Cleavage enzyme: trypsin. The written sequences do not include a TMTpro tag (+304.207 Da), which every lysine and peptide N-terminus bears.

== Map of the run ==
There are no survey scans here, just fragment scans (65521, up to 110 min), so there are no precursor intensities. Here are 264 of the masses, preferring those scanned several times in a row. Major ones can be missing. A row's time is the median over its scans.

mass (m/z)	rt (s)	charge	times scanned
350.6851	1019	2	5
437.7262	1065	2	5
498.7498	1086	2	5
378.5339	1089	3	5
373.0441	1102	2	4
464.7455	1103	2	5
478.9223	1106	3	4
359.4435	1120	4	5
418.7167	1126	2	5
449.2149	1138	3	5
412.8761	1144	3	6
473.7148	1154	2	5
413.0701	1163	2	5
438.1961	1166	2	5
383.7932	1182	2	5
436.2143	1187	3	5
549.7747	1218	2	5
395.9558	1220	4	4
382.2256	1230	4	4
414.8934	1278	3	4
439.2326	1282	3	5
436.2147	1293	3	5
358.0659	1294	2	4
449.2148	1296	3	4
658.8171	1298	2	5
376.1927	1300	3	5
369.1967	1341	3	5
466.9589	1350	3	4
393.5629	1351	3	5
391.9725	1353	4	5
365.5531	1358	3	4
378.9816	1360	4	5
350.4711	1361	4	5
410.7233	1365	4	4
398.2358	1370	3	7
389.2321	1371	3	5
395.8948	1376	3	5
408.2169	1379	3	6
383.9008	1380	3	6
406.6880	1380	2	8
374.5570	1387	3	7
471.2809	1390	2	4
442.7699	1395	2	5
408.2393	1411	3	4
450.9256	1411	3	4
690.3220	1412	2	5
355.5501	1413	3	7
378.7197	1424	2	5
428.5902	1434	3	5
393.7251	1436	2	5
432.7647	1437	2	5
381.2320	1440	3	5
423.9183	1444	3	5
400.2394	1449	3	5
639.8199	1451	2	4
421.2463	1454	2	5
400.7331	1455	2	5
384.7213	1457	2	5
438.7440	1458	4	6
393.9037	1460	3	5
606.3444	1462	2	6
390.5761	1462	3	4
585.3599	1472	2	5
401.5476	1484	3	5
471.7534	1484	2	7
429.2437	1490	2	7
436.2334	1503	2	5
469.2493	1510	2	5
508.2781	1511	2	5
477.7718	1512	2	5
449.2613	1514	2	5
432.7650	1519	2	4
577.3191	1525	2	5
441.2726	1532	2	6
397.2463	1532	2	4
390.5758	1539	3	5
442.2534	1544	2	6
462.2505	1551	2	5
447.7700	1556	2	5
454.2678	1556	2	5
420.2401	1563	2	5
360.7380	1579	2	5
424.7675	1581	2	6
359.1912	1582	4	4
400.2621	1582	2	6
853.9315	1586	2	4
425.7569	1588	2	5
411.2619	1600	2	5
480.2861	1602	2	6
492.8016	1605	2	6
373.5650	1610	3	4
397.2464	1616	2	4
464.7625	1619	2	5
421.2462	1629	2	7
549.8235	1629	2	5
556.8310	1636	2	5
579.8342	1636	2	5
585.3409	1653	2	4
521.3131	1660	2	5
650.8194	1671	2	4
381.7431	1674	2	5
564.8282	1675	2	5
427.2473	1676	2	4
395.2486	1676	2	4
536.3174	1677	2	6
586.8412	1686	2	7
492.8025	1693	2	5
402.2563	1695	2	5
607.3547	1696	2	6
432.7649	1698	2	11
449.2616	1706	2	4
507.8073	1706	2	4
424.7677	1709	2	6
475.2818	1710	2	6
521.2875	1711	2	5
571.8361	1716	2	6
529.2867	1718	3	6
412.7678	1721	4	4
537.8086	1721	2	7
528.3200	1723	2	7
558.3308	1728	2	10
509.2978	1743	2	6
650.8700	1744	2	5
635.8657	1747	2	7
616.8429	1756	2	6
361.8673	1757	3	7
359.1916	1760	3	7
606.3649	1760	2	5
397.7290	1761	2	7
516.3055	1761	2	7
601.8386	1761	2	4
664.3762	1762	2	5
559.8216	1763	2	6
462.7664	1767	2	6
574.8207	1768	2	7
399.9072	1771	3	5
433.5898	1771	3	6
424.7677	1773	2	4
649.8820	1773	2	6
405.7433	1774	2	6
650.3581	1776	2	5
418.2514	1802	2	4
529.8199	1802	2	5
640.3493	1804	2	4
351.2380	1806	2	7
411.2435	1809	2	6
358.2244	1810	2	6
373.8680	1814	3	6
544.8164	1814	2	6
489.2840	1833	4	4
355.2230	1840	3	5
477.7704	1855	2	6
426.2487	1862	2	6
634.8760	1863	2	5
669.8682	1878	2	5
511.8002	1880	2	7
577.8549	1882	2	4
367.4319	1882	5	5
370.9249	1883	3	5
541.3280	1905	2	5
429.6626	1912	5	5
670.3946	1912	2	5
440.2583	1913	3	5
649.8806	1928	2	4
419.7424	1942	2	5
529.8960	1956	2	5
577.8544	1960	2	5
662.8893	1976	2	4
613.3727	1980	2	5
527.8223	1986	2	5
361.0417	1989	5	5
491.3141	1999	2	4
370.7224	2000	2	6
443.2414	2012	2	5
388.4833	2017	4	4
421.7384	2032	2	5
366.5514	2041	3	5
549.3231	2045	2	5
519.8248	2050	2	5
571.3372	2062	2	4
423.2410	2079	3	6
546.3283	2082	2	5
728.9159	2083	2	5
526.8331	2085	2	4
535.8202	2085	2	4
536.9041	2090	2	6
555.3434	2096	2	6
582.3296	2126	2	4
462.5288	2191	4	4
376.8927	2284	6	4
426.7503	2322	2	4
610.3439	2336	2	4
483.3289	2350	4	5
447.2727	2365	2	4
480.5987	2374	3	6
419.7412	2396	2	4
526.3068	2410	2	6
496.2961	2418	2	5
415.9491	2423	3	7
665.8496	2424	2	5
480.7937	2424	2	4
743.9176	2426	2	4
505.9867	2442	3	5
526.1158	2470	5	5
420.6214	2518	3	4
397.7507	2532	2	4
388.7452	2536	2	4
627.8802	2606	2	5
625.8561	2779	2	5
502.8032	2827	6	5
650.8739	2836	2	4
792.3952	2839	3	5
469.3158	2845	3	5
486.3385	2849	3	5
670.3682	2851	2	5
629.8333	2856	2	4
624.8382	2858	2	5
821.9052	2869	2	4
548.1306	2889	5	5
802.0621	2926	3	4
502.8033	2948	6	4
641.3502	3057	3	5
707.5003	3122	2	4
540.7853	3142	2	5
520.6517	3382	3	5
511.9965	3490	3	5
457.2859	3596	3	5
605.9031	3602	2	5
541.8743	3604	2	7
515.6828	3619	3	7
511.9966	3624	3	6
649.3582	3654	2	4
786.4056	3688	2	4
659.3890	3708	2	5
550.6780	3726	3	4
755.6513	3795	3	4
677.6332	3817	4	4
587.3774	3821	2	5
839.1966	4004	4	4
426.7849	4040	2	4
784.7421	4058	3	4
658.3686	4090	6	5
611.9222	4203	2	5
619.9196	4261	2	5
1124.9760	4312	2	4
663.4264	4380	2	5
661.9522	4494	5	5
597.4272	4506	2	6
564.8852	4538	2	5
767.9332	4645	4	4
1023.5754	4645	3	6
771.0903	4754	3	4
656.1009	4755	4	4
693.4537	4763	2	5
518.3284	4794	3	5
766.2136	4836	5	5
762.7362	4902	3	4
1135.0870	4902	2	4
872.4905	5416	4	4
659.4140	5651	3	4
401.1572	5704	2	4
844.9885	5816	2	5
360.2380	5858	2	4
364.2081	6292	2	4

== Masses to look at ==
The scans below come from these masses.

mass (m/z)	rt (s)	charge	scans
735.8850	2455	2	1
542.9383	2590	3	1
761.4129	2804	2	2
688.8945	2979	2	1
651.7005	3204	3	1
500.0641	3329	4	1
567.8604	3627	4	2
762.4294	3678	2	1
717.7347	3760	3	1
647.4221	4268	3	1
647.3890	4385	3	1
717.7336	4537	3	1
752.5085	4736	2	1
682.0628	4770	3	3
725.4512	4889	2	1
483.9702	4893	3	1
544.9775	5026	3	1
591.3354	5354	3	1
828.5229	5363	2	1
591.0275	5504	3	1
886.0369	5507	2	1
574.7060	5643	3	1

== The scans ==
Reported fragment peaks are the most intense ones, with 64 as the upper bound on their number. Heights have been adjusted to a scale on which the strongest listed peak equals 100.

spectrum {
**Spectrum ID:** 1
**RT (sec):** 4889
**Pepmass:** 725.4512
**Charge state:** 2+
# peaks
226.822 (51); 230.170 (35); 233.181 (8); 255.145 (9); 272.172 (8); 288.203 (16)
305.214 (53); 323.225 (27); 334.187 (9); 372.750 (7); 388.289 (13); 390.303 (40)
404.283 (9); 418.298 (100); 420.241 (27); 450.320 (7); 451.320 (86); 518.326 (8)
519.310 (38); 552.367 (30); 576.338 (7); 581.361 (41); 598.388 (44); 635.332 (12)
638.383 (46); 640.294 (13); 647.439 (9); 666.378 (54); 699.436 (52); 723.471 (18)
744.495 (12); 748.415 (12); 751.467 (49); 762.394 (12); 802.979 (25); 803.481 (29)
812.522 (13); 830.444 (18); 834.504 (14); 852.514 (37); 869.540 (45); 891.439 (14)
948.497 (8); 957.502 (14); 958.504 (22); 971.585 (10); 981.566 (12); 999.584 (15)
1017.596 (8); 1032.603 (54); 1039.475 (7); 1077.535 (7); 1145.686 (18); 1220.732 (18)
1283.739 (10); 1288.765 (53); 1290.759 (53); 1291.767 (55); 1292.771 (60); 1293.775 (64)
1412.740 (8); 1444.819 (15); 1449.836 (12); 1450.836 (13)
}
ID: LYGLTFK
Confidence in the match: 99%
Other candidates: -
Peak annotations:
305.21 tag ion
390.30 a1
418.30 b1
451.32 y1
581.36 b2
598.39 y2
638.38 b3
699.44 y3
723.47 a4
751.47 b4
812.52 y4
834.50 b5-18
852.51 b5
869.54 y5
971.59 a6
981.57 b6-18
999.58 b6
1032.60 y6
Likely also present: NTDIAEELELPPVK [z=3] - b3 635.33, y3 647.44, y4 744.50, b4 748.42, b6 948.50, b7 1077.54

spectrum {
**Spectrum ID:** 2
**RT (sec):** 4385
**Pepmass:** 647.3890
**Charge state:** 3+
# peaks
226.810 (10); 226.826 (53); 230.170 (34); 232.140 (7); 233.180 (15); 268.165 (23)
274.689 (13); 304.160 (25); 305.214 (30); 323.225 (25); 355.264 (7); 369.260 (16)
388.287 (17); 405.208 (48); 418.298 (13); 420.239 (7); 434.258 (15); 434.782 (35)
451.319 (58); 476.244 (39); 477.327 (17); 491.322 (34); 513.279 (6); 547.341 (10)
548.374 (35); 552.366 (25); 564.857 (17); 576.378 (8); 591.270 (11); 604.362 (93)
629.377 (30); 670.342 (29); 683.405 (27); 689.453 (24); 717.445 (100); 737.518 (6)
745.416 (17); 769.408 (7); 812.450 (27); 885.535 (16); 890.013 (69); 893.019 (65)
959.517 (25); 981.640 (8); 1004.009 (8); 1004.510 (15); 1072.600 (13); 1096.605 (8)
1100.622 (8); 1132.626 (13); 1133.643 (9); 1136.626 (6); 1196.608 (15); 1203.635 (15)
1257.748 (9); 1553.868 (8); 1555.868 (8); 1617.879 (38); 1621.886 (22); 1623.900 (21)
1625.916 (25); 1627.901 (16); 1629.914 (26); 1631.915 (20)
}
ID: KMIFEMTK
Confidence in the match: 99%
Other candidates: -
Peak annotations:
305.21 tag ion
369.26 b1^2+
434.78 b2^2+
451.32 y1
491.32 b3^2+
552.37 y2
564.86 b4^2+
629.38 b5^2+
683.41 y3
737.52 b1
745.42 b7^2+
812.45 y4
959.52 y5
981.64 b3
1072.60 y6
1203.64 y7
1257.75 b5

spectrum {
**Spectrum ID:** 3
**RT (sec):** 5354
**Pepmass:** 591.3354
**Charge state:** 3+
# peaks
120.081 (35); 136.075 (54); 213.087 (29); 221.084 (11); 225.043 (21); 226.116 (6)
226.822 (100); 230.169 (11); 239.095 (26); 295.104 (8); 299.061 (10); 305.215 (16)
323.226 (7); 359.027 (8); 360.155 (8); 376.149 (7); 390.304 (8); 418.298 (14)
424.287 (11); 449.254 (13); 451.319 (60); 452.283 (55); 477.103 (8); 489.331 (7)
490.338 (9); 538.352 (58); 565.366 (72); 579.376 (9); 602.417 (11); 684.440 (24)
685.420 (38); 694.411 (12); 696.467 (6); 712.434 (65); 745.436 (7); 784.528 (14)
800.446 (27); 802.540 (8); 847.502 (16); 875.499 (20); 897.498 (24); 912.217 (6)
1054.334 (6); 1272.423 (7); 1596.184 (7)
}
ID: FLFYPDFSK
Confidence in the match: 99%
Other candidates: -
Peak annotations:
120.08 immonium F
136.08 immonium Y
213.09 internal PD
305.22 tag ion
360.16 internal PDF
376.15 internal YPD
424.29 a1
449.25 y5^2+
451.32 y1
452.28 b1
538.35 y2
565.37 b2
684.44 a3
685.42 y3
712.43 b3
800.45 y4
847.50 a4
875.50 b4
897.50 y5

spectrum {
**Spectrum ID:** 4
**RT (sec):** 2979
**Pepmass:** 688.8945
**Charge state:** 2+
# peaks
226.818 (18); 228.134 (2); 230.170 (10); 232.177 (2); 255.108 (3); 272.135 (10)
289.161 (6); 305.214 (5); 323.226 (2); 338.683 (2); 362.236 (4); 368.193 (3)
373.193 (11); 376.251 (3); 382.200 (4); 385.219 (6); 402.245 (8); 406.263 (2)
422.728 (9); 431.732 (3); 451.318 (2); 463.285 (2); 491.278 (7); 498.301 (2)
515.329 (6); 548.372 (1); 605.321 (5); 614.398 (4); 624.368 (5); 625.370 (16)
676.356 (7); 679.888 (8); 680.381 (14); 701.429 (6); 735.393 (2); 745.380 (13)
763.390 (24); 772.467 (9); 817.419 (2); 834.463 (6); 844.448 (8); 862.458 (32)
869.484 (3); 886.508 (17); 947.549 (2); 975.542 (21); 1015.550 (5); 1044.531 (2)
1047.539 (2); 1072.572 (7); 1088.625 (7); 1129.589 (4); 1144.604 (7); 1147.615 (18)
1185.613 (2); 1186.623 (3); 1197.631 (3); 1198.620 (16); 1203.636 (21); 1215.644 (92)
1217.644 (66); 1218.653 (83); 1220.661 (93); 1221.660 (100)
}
ID: GENASVILNR
Confidence in the match: 99%
Other candidates: -
Peak annotations:
272.14 y2-17
289.16 y2
305.21 tag ion
362.24 b1
385.22 y3-17
402.25 y3
463.29 a2
491.28 b2
498.30 y4-17
515.33 y4
605.32 b3
614.40 y5
676.36 b4
679.89 precursor-18^2+
680.38 precursor-17^2+
701.43 y6
735.39 a5
745.38 b5-18
763.39 b5
772.47 y7
834.46 a6
844.45 b6-18
862.46 b6
869.48 y8-17
886.51 y8
947.55 a7
975.54 b7
1015.55 y9
1088.63 b8

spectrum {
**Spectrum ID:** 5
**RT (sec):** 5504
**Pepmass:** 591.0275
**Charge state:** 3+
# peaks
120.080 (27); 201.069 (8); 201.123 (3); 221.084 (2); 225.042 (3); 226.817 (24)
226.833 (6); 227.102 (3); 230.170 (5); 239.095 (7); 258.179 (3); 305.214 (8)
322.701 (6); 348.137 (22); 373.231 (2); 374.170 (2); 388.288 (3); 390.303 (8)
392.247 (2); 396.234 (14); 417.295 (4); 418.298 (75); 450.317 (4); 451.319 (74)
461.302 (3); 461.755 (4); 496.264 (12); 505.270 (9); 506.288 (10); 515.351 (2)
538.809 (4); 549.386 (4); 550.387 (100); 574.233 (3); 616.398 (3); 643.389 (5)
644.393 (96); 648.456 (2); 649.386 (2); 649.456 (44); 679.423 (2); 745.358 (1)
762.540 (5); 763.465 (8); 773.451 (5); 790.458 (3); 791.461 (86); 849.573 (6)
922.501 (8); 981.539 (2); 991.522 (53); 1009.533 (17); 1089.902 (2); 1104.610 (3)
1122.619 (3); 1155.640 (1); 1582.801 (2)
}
ID: LPEFMSLVVK
Confidence in the match: 99%
Other candidates: -
Peak annotations:
120.08 immonium F
201.12 internal SL
227.10 internal PE
305.21 tag ion
374.17 internal PEF
390.30 a1
418.30 b1
451.32 y1
515.35 b2
550.39 y2
616.40 a3
644.39 b3
649.46 y3
762.54 y4
763.47 a4
773.45 b4-18
791.46 b4
849.57 y5
922.50 b5
981.54 a6
991.52 b6-18
1009.53 b6
1104.61 b7-18
1122.62 b7

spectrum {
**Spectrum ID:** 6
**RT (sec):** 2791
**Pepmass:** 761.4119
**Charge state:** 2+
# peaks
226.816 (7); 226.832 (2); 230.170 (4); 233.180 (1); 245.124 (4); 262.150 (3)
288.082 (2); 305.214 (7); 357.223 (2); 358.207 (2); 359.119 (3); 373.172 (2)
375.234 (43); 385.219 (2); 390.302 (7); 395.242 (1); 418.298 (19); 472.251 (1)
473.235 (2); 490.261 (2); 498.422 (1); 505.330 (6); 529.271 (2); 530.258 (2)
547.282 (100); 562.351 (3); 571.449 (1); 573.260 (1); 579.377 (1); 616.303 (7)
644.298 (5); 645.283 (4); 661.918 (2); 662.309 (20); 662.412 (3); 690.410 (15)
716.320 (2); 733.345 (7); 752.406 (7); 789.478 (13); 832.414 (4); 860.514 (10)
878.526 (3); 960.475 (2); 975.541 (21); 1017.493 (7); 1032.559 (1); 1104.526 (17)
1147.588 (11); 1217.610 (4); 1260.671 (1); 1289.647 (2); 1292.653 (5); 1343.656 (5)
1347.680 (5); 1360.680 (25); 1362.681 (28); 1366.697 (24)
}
ID: LSGQVAN(+0.98)GDISR
Confidence in the match: 99%
Other candidates: -
Peak annotations:
245.12 y2-17
262.15 y2
288.08 internal N(+0.98)GD
305.21 tag ion
357.22 y3-18
358.21 y3-17
359.12 internal AN(+0.98)GD
373.17 internal GDIS
375.23 y3
390.30 a1
418.30 b1
472.25 y4-18
473.24 y4-17
490.26 y4
505.33 b2
529.27 y5-18
530.26 y5-17
547.28 y5
562.35 b3
644.30 y6-18
645.28 y6-17
662.31 y6
662.41 a4
690.41 b4
716.32 y7-17
733.35 y7
752.41 precursor-18^2+
789.48 b5
832.41 y8
860.51 b6
960.48 y9
975.54 b7
1017.49 y10
1032.56 b8
1104.53 y11
1147.59 b9
1260.67 b10

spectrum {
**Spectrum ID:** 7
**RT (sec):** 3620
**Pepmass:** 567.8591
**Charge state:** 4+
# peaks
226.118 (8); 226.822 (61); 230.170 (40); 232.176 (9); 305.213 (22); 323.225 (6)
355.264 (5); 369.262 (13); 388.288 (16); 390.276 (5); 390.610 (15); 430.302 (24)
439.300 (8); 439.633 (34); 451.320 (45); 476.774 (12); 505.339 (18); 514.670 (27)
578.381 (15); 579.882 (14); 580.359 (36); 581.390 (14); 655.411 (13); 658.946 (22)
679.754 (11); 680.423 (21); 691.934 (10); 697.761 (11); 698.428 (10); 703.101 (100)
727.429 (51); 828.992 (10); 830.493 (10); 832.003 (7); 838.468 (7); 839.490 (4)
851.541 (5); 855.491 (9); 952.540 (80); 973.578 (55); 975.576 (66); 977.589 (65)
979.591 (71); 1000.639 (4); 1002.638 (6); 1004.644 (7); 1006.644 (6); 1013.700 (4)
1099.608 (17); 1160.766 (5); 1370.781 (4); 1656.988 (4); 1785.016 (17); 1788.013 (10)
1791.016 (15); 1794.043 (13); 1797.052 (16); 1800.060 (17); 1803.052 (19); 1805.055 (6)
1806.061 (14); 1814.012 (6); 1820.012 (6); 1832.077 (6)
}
ID: KKFPQFEK
Confidence in the match: 99%
Other candidates: -
Peak annotations:
305.21 tag ion
369.26 b1^2+
390.61 b2^3+
439.63 b3^3+
451.32 y1
476.77 y5^2+
514.67 b5^3+
580.36 y2
658.95 b3^2+
727.43 y3
838.47 y4-17
855.49 y4
952.54 y5
1099.61 y6

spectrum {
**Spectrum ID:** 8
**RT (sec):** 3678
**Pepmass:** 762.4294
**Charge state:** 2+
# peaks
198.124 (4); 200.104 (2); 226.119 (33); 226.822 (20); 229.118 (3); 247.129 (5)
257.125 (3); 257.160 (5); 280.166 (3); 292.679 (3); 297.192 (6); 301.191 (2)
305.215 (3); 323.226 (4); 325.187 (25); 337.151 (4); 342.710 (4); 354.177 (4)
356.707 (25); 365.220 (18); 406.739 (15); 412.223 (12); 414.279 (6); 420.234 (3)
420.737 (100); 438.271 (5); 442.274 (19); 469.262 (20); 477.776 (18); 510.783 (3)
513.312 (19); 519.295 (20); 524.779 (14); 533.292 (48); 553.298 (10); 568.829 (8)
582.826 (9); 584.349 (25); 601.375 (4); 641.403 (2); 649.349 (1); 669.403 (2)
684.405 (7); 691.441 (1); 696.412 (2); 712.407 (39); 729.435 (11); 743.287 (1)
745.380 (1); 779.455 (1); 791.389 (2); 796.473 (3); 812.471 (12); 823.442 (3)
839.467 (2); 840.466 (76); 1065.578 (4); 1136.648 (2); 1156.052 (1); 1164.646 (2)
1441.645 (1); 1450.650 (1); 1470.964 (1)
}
ID: HAAQQPQVLDI
Confidence in the match: 99%
Other candidates: -
Peak annotations:
198.12 internal QP-28
200.10 internal AQ
226.12 internal QP
229.12 y2-18
247.13 y2
257.13 internal QQ
305.22 tag ion
325.19 internal PQV
354.18 internal QQP
412.22 b5-17^2+
414.28 a1
420.74 b5^2+
438.27 internal PQVL
442.27 b1
469.26 b6^2+
513.31 b2
524.78 b7-17^2+
533.29 b7^2+
553.30 internal PQVLD
582.83 b8^2+
584.35 b3
712.41 b4
812.47 a5
823.44 b5-17
840.47 b5
1065.58 b7
1136.65 a8
1164.65 b8

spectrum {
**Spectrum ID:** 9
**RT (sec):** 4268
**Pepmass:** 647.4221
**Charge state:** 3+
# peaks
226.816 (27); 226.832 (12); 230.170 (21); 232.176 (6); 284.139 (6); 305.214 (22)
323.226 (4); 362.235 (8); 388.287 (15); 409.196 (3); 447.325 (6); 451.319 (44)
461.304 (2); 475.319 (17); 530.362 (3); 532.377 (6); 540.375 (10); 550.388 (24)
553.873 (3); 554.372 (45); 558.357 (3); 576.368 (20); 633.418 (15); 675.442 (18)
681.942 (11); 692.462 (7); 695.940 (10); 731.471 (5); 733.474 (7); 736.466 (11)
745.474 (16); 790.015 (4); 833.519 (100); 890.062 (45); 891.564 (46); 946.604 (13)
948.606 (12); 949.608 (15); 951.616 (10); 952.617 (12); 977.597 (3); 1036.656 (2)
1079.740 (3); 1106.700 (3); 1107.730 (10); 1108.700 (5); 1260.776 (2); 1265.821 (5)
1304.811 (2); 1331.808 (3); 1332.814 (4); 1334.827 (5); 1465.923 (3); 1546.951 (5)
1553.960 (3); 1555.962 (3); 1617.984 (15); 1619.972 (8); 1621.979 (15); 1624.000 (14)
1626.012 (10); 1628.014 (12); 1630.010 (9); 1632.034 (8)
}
ID: GLTVKPWVK
Confidence in the match: 99%
Other candidates: -
Peak annotations:
284.14 internal PW
305.21 tag ion
362.24 b1
447.33 a2
451.32 y1
475.32 b2
530.36 internal KP
532.38 y2-18
550.39 y2
554.37 b5^2+
558.36 b3-18
576.37 b3
633.42 y5^2+
675.44 b4
695.94 b7^2+
733.47 y7^2+
736.47 y3
745.47 b8^2+
790.02 y8^2+
833.52 y4
1079.74 a5
1107.73 b5
1265.82 y5

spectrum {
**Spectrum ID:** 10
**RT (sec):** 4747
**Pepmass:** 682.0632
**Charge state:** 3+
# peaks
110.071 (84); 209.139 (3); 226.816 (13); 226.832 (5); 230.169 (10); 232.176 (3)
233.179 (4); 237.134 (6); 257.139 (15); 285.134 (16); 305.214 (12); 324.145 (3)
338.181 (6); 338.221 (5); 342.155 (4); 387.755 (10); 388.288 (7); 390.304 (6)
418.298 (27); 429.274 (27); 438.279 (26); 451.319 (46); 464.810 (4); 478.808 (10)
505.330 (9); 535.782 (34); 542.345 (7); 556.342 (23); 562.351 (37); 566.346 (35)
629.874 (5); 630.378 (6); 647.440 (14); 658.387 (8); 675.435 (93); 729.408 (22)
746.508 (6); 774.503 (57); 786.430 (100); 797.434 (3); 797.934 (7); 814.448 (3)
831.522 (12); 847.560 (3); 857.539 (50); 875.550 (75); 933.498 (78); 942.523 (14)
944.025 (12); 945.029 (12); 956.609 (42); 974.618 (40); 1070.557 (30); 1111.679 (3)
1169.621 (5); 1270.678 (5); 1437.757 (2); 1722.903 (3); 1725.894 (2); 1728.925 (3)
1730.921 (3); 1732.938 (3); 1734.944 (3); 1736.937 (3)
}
ID: ISGLVTVHFGYDK
Confidence in the match: 99%
Other candidates: -
Peak annotations:
110.07 immonium H
209.14 internal VH-28
237.13 internal VH
257.14 internal HF-28
285.13 internal HF
305.21 tag ion
338.18 internal TVH
342.16 internal HFG
390.30 a1
418.30 b1
451.32 y1
505.33 b2
535.78 y6^2+
556.34 b8^2+
562.35 b3
566.35 y2
629.87 b9^2+
630.38 b9^2+ isotope
647.44 a4
658.39 b10^2+
675.44 b4
729.41 y3
746.51 a5
774.50 b5
786.43 y4
797.43 b12^2+
847.56 a6
857.54 b6-18
875.55 b6
933.50 y5
956.61 b7-18
974.62 b7
1070.56 y6
1111.68 b8
1169.62 y7
1270.68 y8

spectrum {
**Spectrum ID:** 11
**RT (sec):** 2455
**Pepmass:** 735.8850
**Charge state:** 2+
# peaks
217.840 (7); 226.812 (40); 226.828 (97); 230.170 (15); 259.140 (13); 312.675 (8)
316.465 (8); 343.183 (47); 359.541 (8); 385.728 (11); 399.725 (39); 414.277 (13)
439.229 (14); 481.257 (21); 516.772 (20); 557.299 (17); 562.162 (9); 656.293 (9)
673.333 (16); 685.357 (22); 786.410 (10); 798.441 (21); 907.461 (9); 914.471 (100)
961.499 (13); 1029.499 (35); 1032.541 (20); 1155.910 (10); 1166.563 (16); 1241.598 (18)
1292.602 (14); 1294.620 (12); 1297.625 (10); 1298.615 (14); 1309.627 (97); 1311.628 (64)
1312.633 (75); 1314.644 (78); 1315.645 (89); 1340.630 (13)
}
ID: HDQIYAYTR
Confidence in the match: 99%
Other candidates: -
Peak annotations:
259.14 y2-17
399.73 b4^2+
414.28 a1
439.23 y3
481.26 b5^2+
516.77 b6^2+
557.30 b2
673.33 y5
685.36 b3
786.41 y6
798.44 b4
914.47 y7
961.50 b5
1029.50 y8
1032.54 b6

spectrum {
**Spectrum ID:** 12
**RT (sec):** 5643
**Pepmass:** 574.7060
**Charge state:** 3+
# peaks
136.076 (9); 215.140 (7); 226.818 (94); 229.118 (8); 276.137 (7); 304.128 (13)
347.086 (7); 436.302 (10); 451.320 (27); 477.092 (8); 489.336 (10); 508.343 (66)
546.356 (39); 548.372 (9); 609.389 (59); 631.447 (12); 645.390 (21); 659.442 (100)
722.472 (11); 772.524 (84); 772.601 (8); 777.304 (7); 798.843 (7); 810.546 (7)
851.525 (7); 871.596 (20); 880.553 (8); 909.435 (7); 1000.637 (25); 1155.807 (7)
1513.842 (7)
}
ID: LAGILVELTGK
Confidence in the match: 99%
Other candidates: -
Peak annotations:
215.14 internal LT
229.12 internal VE
451.32 y1
489.34 b2
508.34 y2
546.36 b3
609.39 y3
631.45 a4
659.44 b4
722.47 y4
772.52 b5
851.53 y5
871.60 b6
1000.64 b7

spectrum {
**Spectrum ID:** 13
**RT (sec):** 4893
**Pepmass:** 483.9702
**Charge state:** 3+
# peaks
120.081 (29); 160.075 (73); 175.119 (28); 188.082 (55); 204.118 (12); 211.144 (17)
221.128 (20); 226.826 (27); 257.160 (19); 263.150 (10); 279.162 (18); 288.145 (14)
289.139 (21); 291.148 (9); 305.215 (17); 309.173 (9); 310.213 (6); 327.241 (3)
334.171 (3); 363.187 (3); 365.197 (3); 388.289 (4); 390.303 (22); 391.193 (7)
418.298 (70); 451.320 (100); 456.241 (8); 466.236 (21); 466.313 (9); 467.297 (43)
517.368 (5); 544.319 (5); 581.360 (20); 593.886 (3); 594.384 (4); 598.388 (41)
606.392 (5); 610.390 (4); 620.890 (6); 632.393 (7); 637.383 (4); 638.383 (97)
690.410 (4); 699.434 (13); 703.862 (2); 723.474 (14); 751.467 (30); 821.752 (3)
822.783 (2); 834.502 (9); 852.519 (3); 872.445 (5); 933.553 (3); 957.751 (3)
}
The same neutral mass as scan 1, in a different charge state and at about the same time. Shared peaks include that scan's b1, b2, b3, b4, b5, y1, y2 and y3.
ID: LYGLTFK
Confidence in the match: 98%
Other candidates: -
Peak annotations:
120.08 immonium F
305.22 tag ion
390.30 a1
418.30 b1
451.32 y1
581.36 b2
598.39 y2
610.39 a3
638.38 b3
699.43 y3
723.47 a4
751.47 b4
834.50 b5-18
852.52 b5

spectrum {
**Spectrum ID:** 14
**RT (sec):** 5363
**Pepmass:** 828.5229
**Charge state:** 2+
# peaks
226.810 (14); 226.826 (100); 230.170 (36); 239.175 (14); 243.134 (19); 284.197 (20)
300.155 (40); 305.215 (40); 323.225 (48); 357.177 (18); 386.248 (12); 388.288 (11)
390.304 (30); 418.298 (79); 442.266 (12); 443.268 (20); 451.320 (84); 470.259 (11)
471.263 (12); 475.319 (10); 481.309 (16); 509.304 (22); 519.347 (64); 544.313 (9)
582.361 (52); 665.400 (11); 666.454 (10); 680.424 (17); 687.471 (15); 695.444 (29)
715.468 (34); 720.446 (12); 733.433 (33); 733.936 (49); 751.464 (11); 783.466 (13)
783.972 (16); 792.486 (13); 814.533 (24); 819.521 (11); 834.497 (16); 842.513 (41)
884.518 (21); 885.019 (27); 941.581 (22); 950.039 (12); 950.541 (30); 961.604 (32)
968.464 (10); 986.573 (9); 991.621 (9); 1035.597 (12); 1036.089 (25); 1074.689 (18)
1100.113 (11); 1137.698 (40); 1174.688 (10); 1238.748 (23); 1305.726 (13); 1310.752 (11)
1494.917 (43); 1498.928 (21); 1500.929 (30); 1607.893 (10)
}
ID: ITPVVFIMK
Confidence in the match: 99%
Other candidates: -
Peak annotations:
305.22 tag ion
390.30 a1
418.30 b1
443.27 internal PVVF
451.32 y1
519.35 b2
582.36 y2
687.47 a4
695.44 y3
715.47 b4
814.53 b5
819.52 precursor-18^2+
842.51 y4
941.58 y5
961.60 b6
1074.69 b7
1137.70 y7
1238.75 y8

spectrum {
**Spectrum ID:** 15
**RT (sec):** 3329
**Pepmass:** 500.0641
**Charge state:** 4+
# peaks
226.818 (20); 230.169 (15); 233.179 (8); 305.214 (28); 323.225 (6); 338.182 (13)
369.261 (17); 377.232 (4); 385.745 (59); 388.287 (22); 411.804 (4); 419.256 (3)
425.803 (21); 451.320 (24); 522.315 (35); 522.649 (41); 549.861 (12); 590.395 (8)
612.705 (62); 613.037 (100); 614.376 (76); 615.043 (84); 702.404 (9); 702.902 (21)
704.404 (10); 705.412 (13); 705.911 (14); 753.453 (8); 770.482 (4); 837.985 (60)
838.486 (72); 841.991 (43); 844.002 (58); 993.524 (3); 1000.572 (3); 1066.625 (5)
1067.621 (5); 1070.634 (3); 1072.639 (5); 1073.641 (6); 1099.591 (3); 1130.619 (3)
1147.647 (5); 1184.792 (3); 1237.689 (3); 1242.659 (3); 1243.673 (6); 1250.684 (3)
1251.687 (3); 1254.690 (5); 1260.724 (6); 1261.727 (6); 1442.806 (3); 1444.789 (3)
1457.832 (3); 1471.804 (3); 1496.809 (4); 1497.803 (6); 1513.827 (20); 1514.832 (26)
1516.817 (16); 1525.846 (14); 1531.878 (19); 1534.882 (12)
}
ID: KIFTEYRK
Confidence in the match: 99%
Other candidates: -
Peak annotations:
305.21 tag ion
369.26 b1^2+
377.23 y3-17^2+
385.75 y3^2+
425.80 b2^2+
451.32 y1
549.86 b4^2+
590.40 y2-17
614.38 b5^2+
753.45 y3-17
770.48 y3
1000.57 y5
1130.62 y6-17
1147.65 y6
1260.72 y7
1261.73 y7 isotope

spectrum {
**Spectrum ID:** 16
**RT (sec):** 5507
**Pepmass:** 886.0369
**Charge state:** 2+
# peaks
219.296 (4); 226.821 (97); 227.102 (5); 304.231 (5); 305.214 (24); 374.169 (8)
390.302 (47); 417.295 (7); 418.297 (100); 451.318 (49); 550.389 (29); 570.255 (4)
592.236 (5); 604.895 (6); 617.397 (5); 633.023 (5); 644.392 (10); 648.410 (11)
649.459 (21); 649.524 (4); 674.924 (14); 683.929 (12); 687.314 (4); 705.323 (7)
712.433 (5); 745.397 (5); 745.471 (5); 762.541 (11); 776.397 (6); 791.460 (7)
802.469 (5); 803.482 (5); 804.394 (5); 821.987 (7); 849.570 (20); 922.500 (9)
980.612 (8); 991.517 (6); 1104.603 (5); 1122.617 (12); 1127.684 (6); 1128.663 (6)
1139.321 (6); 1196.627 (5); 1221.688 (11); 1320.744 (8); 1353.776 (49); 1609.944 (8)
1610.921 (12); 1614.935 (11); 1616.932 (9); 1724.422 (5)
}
Same neutral mass as scan 5, in a different charge state and at about the same time. The peaks in common include that scan's b4, b5, b7, y1, y2, y3, y4 and y5.
ID: LPEFMSLVVK
Confidence in the match: 99%
Other candidates: -
Peak annotations:
227.10 internal PE
305.21 tag ion
374.17 internal PEF
390.30 a1
418.30 b1
451.32 y1
550.39 y2
644.39 b3
649.46 y3
705.32 internal PEFMSL
762.54 y4
791.46 b4
849.57 y5
922.50 b5
980.61 y6
991.52 b6-18
1104.60 b7-18
1122.62 b7
1127.68 y7
1221.69 b8
1320.74 b9
1353.78 y9

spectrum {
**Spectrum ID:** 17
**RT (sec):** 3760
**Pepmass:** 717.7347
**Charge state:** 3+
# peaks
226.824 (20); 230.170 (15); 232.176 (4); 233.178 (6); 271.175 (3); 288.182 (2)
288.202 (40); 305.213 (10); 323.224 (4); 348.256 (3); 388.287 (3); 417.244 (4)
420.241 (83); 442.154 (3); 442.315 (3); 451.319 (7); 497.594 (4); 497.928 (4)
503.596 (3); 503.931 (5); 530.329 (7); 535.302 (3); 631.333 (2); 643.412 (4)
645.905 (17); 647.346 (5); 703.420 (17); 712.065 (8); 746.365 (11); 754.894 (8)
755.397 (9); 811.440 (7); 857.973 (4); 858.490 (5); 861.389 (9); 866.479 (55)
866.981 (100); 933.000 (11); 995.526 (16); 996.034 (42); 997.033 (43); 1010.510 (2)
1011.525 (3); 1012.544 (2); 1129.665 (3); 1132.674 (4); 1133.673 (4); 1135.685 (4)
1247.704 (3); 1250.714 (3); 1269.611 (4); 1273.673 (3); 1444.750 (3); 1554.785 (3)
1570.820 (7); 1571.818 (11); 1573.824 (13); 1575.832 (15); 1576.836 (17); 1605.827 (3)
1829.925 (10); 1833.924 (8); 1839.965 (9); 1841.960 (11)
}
ID: DPNDDKNTILEIR
Confidence in the match: 99%
Other candidates: -
Peak annotations:
271.18 y2-17
288.20 y2
305.21 tag ion
417.24 y3
420.24 b1
442.15 internal PNDD
530.33 y4
631.33 b3
643.41 y5
645.91 y8^2+
647.35 b6^2+
703.42 y9^2+
746.37 b4
754.89 b8^2+
755.40 b8^2+ isotope
811.44 b9^2+
857.97 y12-17^2+
861.39 b5
866.48 y12^2+
866.98 y12^2+ isotope

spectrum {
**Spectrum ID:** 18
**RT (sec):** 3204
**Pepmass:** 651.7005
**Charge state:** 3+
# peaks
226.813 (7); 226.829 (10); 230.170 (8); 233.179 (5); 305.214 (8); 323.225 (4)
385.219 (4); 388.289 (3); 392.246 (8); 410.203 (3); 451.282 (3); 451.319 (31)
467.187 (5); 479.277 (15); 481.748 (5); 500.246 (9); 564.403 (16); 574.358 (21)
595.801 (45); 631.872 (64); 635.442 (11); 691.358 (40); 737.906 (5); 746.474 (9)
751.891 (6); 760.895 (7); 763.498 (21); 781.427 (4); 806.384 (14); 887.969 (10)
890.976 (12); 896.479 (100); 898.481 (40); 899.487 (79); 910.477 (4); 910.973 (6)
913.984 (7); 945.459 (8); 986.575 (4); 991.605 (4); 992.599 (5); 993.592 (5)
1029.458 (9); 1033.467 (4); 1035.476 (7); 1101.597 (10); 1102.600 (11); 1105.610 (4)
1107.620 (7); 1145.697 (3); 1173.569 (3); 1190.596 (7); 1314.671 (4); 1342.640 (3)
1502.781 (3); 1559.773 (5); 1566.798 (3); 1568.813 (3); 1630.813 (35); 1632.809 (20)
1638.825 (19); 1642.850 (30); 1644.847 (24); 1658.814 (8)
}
ID: SSPDDRLDQALK
Confidence in the match: 99%
Other candidates: -
Peak annotations:
305.21 tag ion
385.22 internal DRL
392.25 b1
451.28 a2
451.32 y1
479.28 b2
481.75 b6^2+
500.25 internal DDRL
564.40 y2
574.36 y7^2+
595.80 b8^2+
631.87 y8^2+
635.44 y3
691.36 b4
737.91 y10^2+
746.47 y4-17
751.89 b11^2+
763.50 y4
781.43 y11^2+
806.38 b5
945.46 b6-17
991.61 y6
1173.57 b8-17
1190.60 b8
1502.78 b11

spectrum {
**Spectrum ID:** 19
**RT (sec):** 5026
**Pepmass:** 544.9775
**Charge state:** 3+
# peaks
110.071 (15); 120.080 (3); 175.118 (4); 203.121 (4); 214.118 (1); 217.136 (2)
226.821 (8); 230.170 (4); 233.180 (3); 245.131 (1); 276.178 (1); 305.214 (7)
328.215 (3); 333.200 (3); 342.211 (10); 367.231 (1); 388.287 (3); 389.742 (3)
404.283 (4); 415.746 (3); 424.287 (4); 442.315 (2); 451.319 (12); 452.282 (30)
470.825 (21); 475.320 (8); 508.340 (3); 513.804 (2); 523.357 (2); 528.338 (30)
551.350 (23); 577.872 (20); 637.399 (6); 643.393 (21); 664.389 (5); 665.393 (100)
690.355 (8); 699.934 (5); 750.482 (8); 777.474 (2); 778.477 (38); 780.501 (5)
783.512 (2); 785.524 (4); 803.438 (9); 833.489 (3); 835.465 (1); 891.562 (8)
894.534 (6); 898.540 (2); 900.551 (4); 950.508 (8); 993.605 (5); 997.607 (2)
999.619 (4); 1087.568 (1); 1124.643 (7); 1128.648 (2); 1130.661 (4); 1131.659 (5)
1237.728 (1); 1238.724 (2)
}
ID: VAAHFLTLWDR
Confidence in the match: 99%
Other candidates: -
Peak annotations:
110.07 immonium H
120.08 immonium F
175.12 y1
305.21 tag ion
342.21 b4^2+
404.28 b1
415.75 b5^2+
475.32 b2
513.80 b7-18^2+
690.36 y5
803.44 y6
950.51 y7
1087.57 y8

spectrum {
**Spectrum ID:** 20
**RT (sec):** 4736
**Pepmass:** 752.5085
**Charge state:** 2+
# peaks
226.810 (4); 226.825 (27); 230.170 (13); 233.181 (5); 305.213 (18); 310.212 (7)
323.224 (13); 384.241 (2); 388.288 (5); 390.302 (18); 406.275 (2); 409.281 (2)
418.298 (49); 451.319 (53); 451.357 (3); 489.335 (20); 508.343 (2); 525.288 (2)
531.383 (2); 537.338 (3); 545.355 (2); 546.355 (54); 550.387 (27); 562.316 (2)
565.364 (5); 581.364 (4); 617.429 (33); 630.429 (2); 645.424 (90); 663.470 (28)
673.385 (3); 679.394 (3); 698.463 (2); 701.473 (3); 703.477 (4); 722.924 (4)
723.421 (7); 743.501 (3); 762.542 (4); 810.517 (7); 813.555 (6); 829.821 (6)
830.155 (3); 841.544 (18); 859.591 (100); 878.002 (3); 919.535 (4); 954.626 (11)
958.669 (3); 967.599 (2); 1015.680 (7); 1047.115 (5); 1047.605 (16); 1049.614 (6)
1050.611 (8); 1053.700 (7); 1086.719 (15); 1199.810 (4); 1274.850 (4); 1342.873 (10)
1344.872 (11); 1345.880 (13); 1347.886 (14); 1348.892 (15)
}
ID: LAGVPVIVK
Confidence in the match: 65%
Other candidates: IAGVPVIVK - 35%
The I/L forms fit the peaks equally well.
Peak annotations (first sequence):
305.21 tag ion
310.21 internal PVI
390.30 a1
409.28 internal VPVI
418.30 b1
451.32 y1
489.34 b2
508.34 y7^2+
546.36 b3
550.39 y2
617.43 a4
645.42 b4
663.47 y3
743.50 precursor-18^2+
762.54 y4
813.56 a6
841.54 b6
859.59 y5
954.63 b7
1015.68 y7
1053.70 b8
1086.72 y8

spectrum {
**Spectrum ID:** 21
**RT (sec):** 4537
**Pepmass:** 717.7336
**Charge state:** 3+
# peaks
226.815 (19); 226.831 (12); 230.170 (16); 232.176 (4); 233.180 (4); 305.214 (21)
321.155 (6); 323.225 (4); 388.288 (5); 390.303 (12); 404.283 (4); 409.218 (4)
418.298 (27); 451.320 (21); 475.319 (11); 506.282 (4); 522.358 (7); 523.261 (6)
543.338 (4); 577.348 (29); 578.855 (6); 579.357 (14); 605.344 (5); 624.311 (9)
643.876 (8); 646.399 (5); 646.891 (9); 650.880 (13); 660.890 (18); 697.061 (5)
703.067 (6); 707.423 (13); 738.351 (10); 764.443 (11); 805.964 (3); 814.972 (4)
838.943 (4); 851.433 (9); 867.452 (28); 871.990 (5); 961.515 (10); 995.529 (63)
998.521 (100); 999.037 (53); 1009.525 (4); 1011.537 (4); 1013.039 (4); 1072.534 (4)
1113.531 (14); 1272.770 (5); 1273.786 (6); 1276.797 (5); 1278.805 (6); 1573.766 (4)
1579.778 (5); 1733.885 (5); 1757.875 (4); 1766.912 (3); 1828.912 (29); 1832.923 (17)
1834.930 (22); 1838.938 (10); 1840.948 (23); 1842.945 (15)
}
ID: LGMKDFLNTNAYR
Confidence in the match: 99%
Other candidates: -
Peak annotations:
305.21 tag ion
321.16 y2-17
390.30 a1
409.22 y3
418.30 b1
475.32 b2
523.26 y4
577.35 b5^2+
624.31 y5
650.88 b6^2+
707.42 b7^2+
738.35 y6
764.44 b8^2+
805.96 b9-18^2+
814.97 b9^2+
838.94 y11^2+
851.43 y7
867.45 y12^2+
871.99 b10^2+
1113.53 y9
1733.89 y12

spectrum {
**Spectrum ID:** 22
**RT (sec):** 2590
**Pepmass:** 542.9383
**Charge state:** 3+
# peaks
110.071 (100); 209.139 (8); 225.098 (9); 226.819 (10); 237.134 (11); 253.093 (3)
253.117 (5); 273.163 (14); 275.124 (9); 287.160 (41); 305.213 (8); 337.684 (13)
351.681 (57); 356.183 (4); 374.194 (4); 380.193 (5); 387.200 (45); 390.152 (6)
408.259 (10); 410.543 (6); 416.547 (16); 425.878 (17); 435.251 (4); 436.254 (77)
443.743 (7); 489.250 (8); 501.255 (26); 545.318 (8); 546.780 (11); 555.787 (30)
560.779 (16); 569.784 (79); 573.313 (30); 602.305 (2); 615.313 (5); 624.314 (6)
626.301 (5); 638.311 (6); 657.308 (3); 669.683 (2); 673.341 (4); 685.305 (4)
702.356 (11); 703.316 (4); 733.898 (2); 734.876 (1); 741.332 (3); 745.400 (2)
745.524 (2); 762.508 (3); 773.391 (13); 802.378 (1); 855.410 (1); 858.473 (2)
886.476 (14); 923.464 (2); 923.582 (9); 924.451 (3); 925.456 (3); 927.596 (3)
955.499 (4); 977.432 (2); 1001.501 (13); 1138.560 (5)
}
ID: MHEALN(+0.98)HHVAY
Confidence in the match: 99%
Other candidates: -
Peak annotations:
110.07 immonium H
209.14 internal HV-28
225.10 internal N(+0.98)H-28
237.13 internal HV
253.09 internal N(+0.98)H
253.12 y2
275.12 internal HH
287.16 b2^2+
305.21 tag ion
351.68 b3^2+
374.19 internal HHV
387.20 b4^2+
390.15 internal N(+0.98)HH
408.26 a1
436.25 b1
443.74 b5^2+
501.26 b6^2+
545.32 a2
560.78 b7-18^2+
569.78 b7^2+
573.31 b2
626.30 y5
638.31 b8^2+
702.36 b3
741.33 y6
745.40 a4
773.39 b4
886.48 b5
925.46 y8
1001.50 b6
1138.56 b7

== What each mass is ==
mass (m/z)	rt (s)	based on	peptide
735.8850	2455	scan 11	HDQIYAYTR
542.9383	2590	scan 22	MHEALN(+0.98)HHVAY
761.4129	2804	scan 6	LSGQVAN(+0.98)GDISR
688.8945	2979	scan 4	GENASVILNR
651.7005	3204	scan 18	SSPDDRLDQALK
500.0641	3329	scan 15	KIFTEYRK
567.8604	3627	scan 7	KKFPQFEK
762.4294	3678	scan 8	HAAQQPQVLDI
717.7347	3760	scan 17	DPNDDKNTILEIR
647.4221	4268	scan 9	GLTVKPWVK
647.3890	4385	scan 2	KMIFEMTK
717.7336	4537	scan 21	LGMKDFLNTNAYR
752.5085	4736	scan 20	LAGVPVIVK (I or L uncertain)
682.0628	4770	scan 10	ISGLVTVHFGYDK
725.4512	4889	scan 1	LYGLTFK
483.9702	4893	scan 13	LYGLTFK
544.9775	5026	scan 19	VAAHFLTLWDR
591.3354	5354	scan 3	FLFYPDFSK
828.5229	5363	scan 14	ITPVVFIMK
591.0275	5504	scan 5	LPEFMSLVVK
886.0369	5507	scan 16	LPEFMSLVVK
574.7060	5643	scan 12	LAGILVELTGK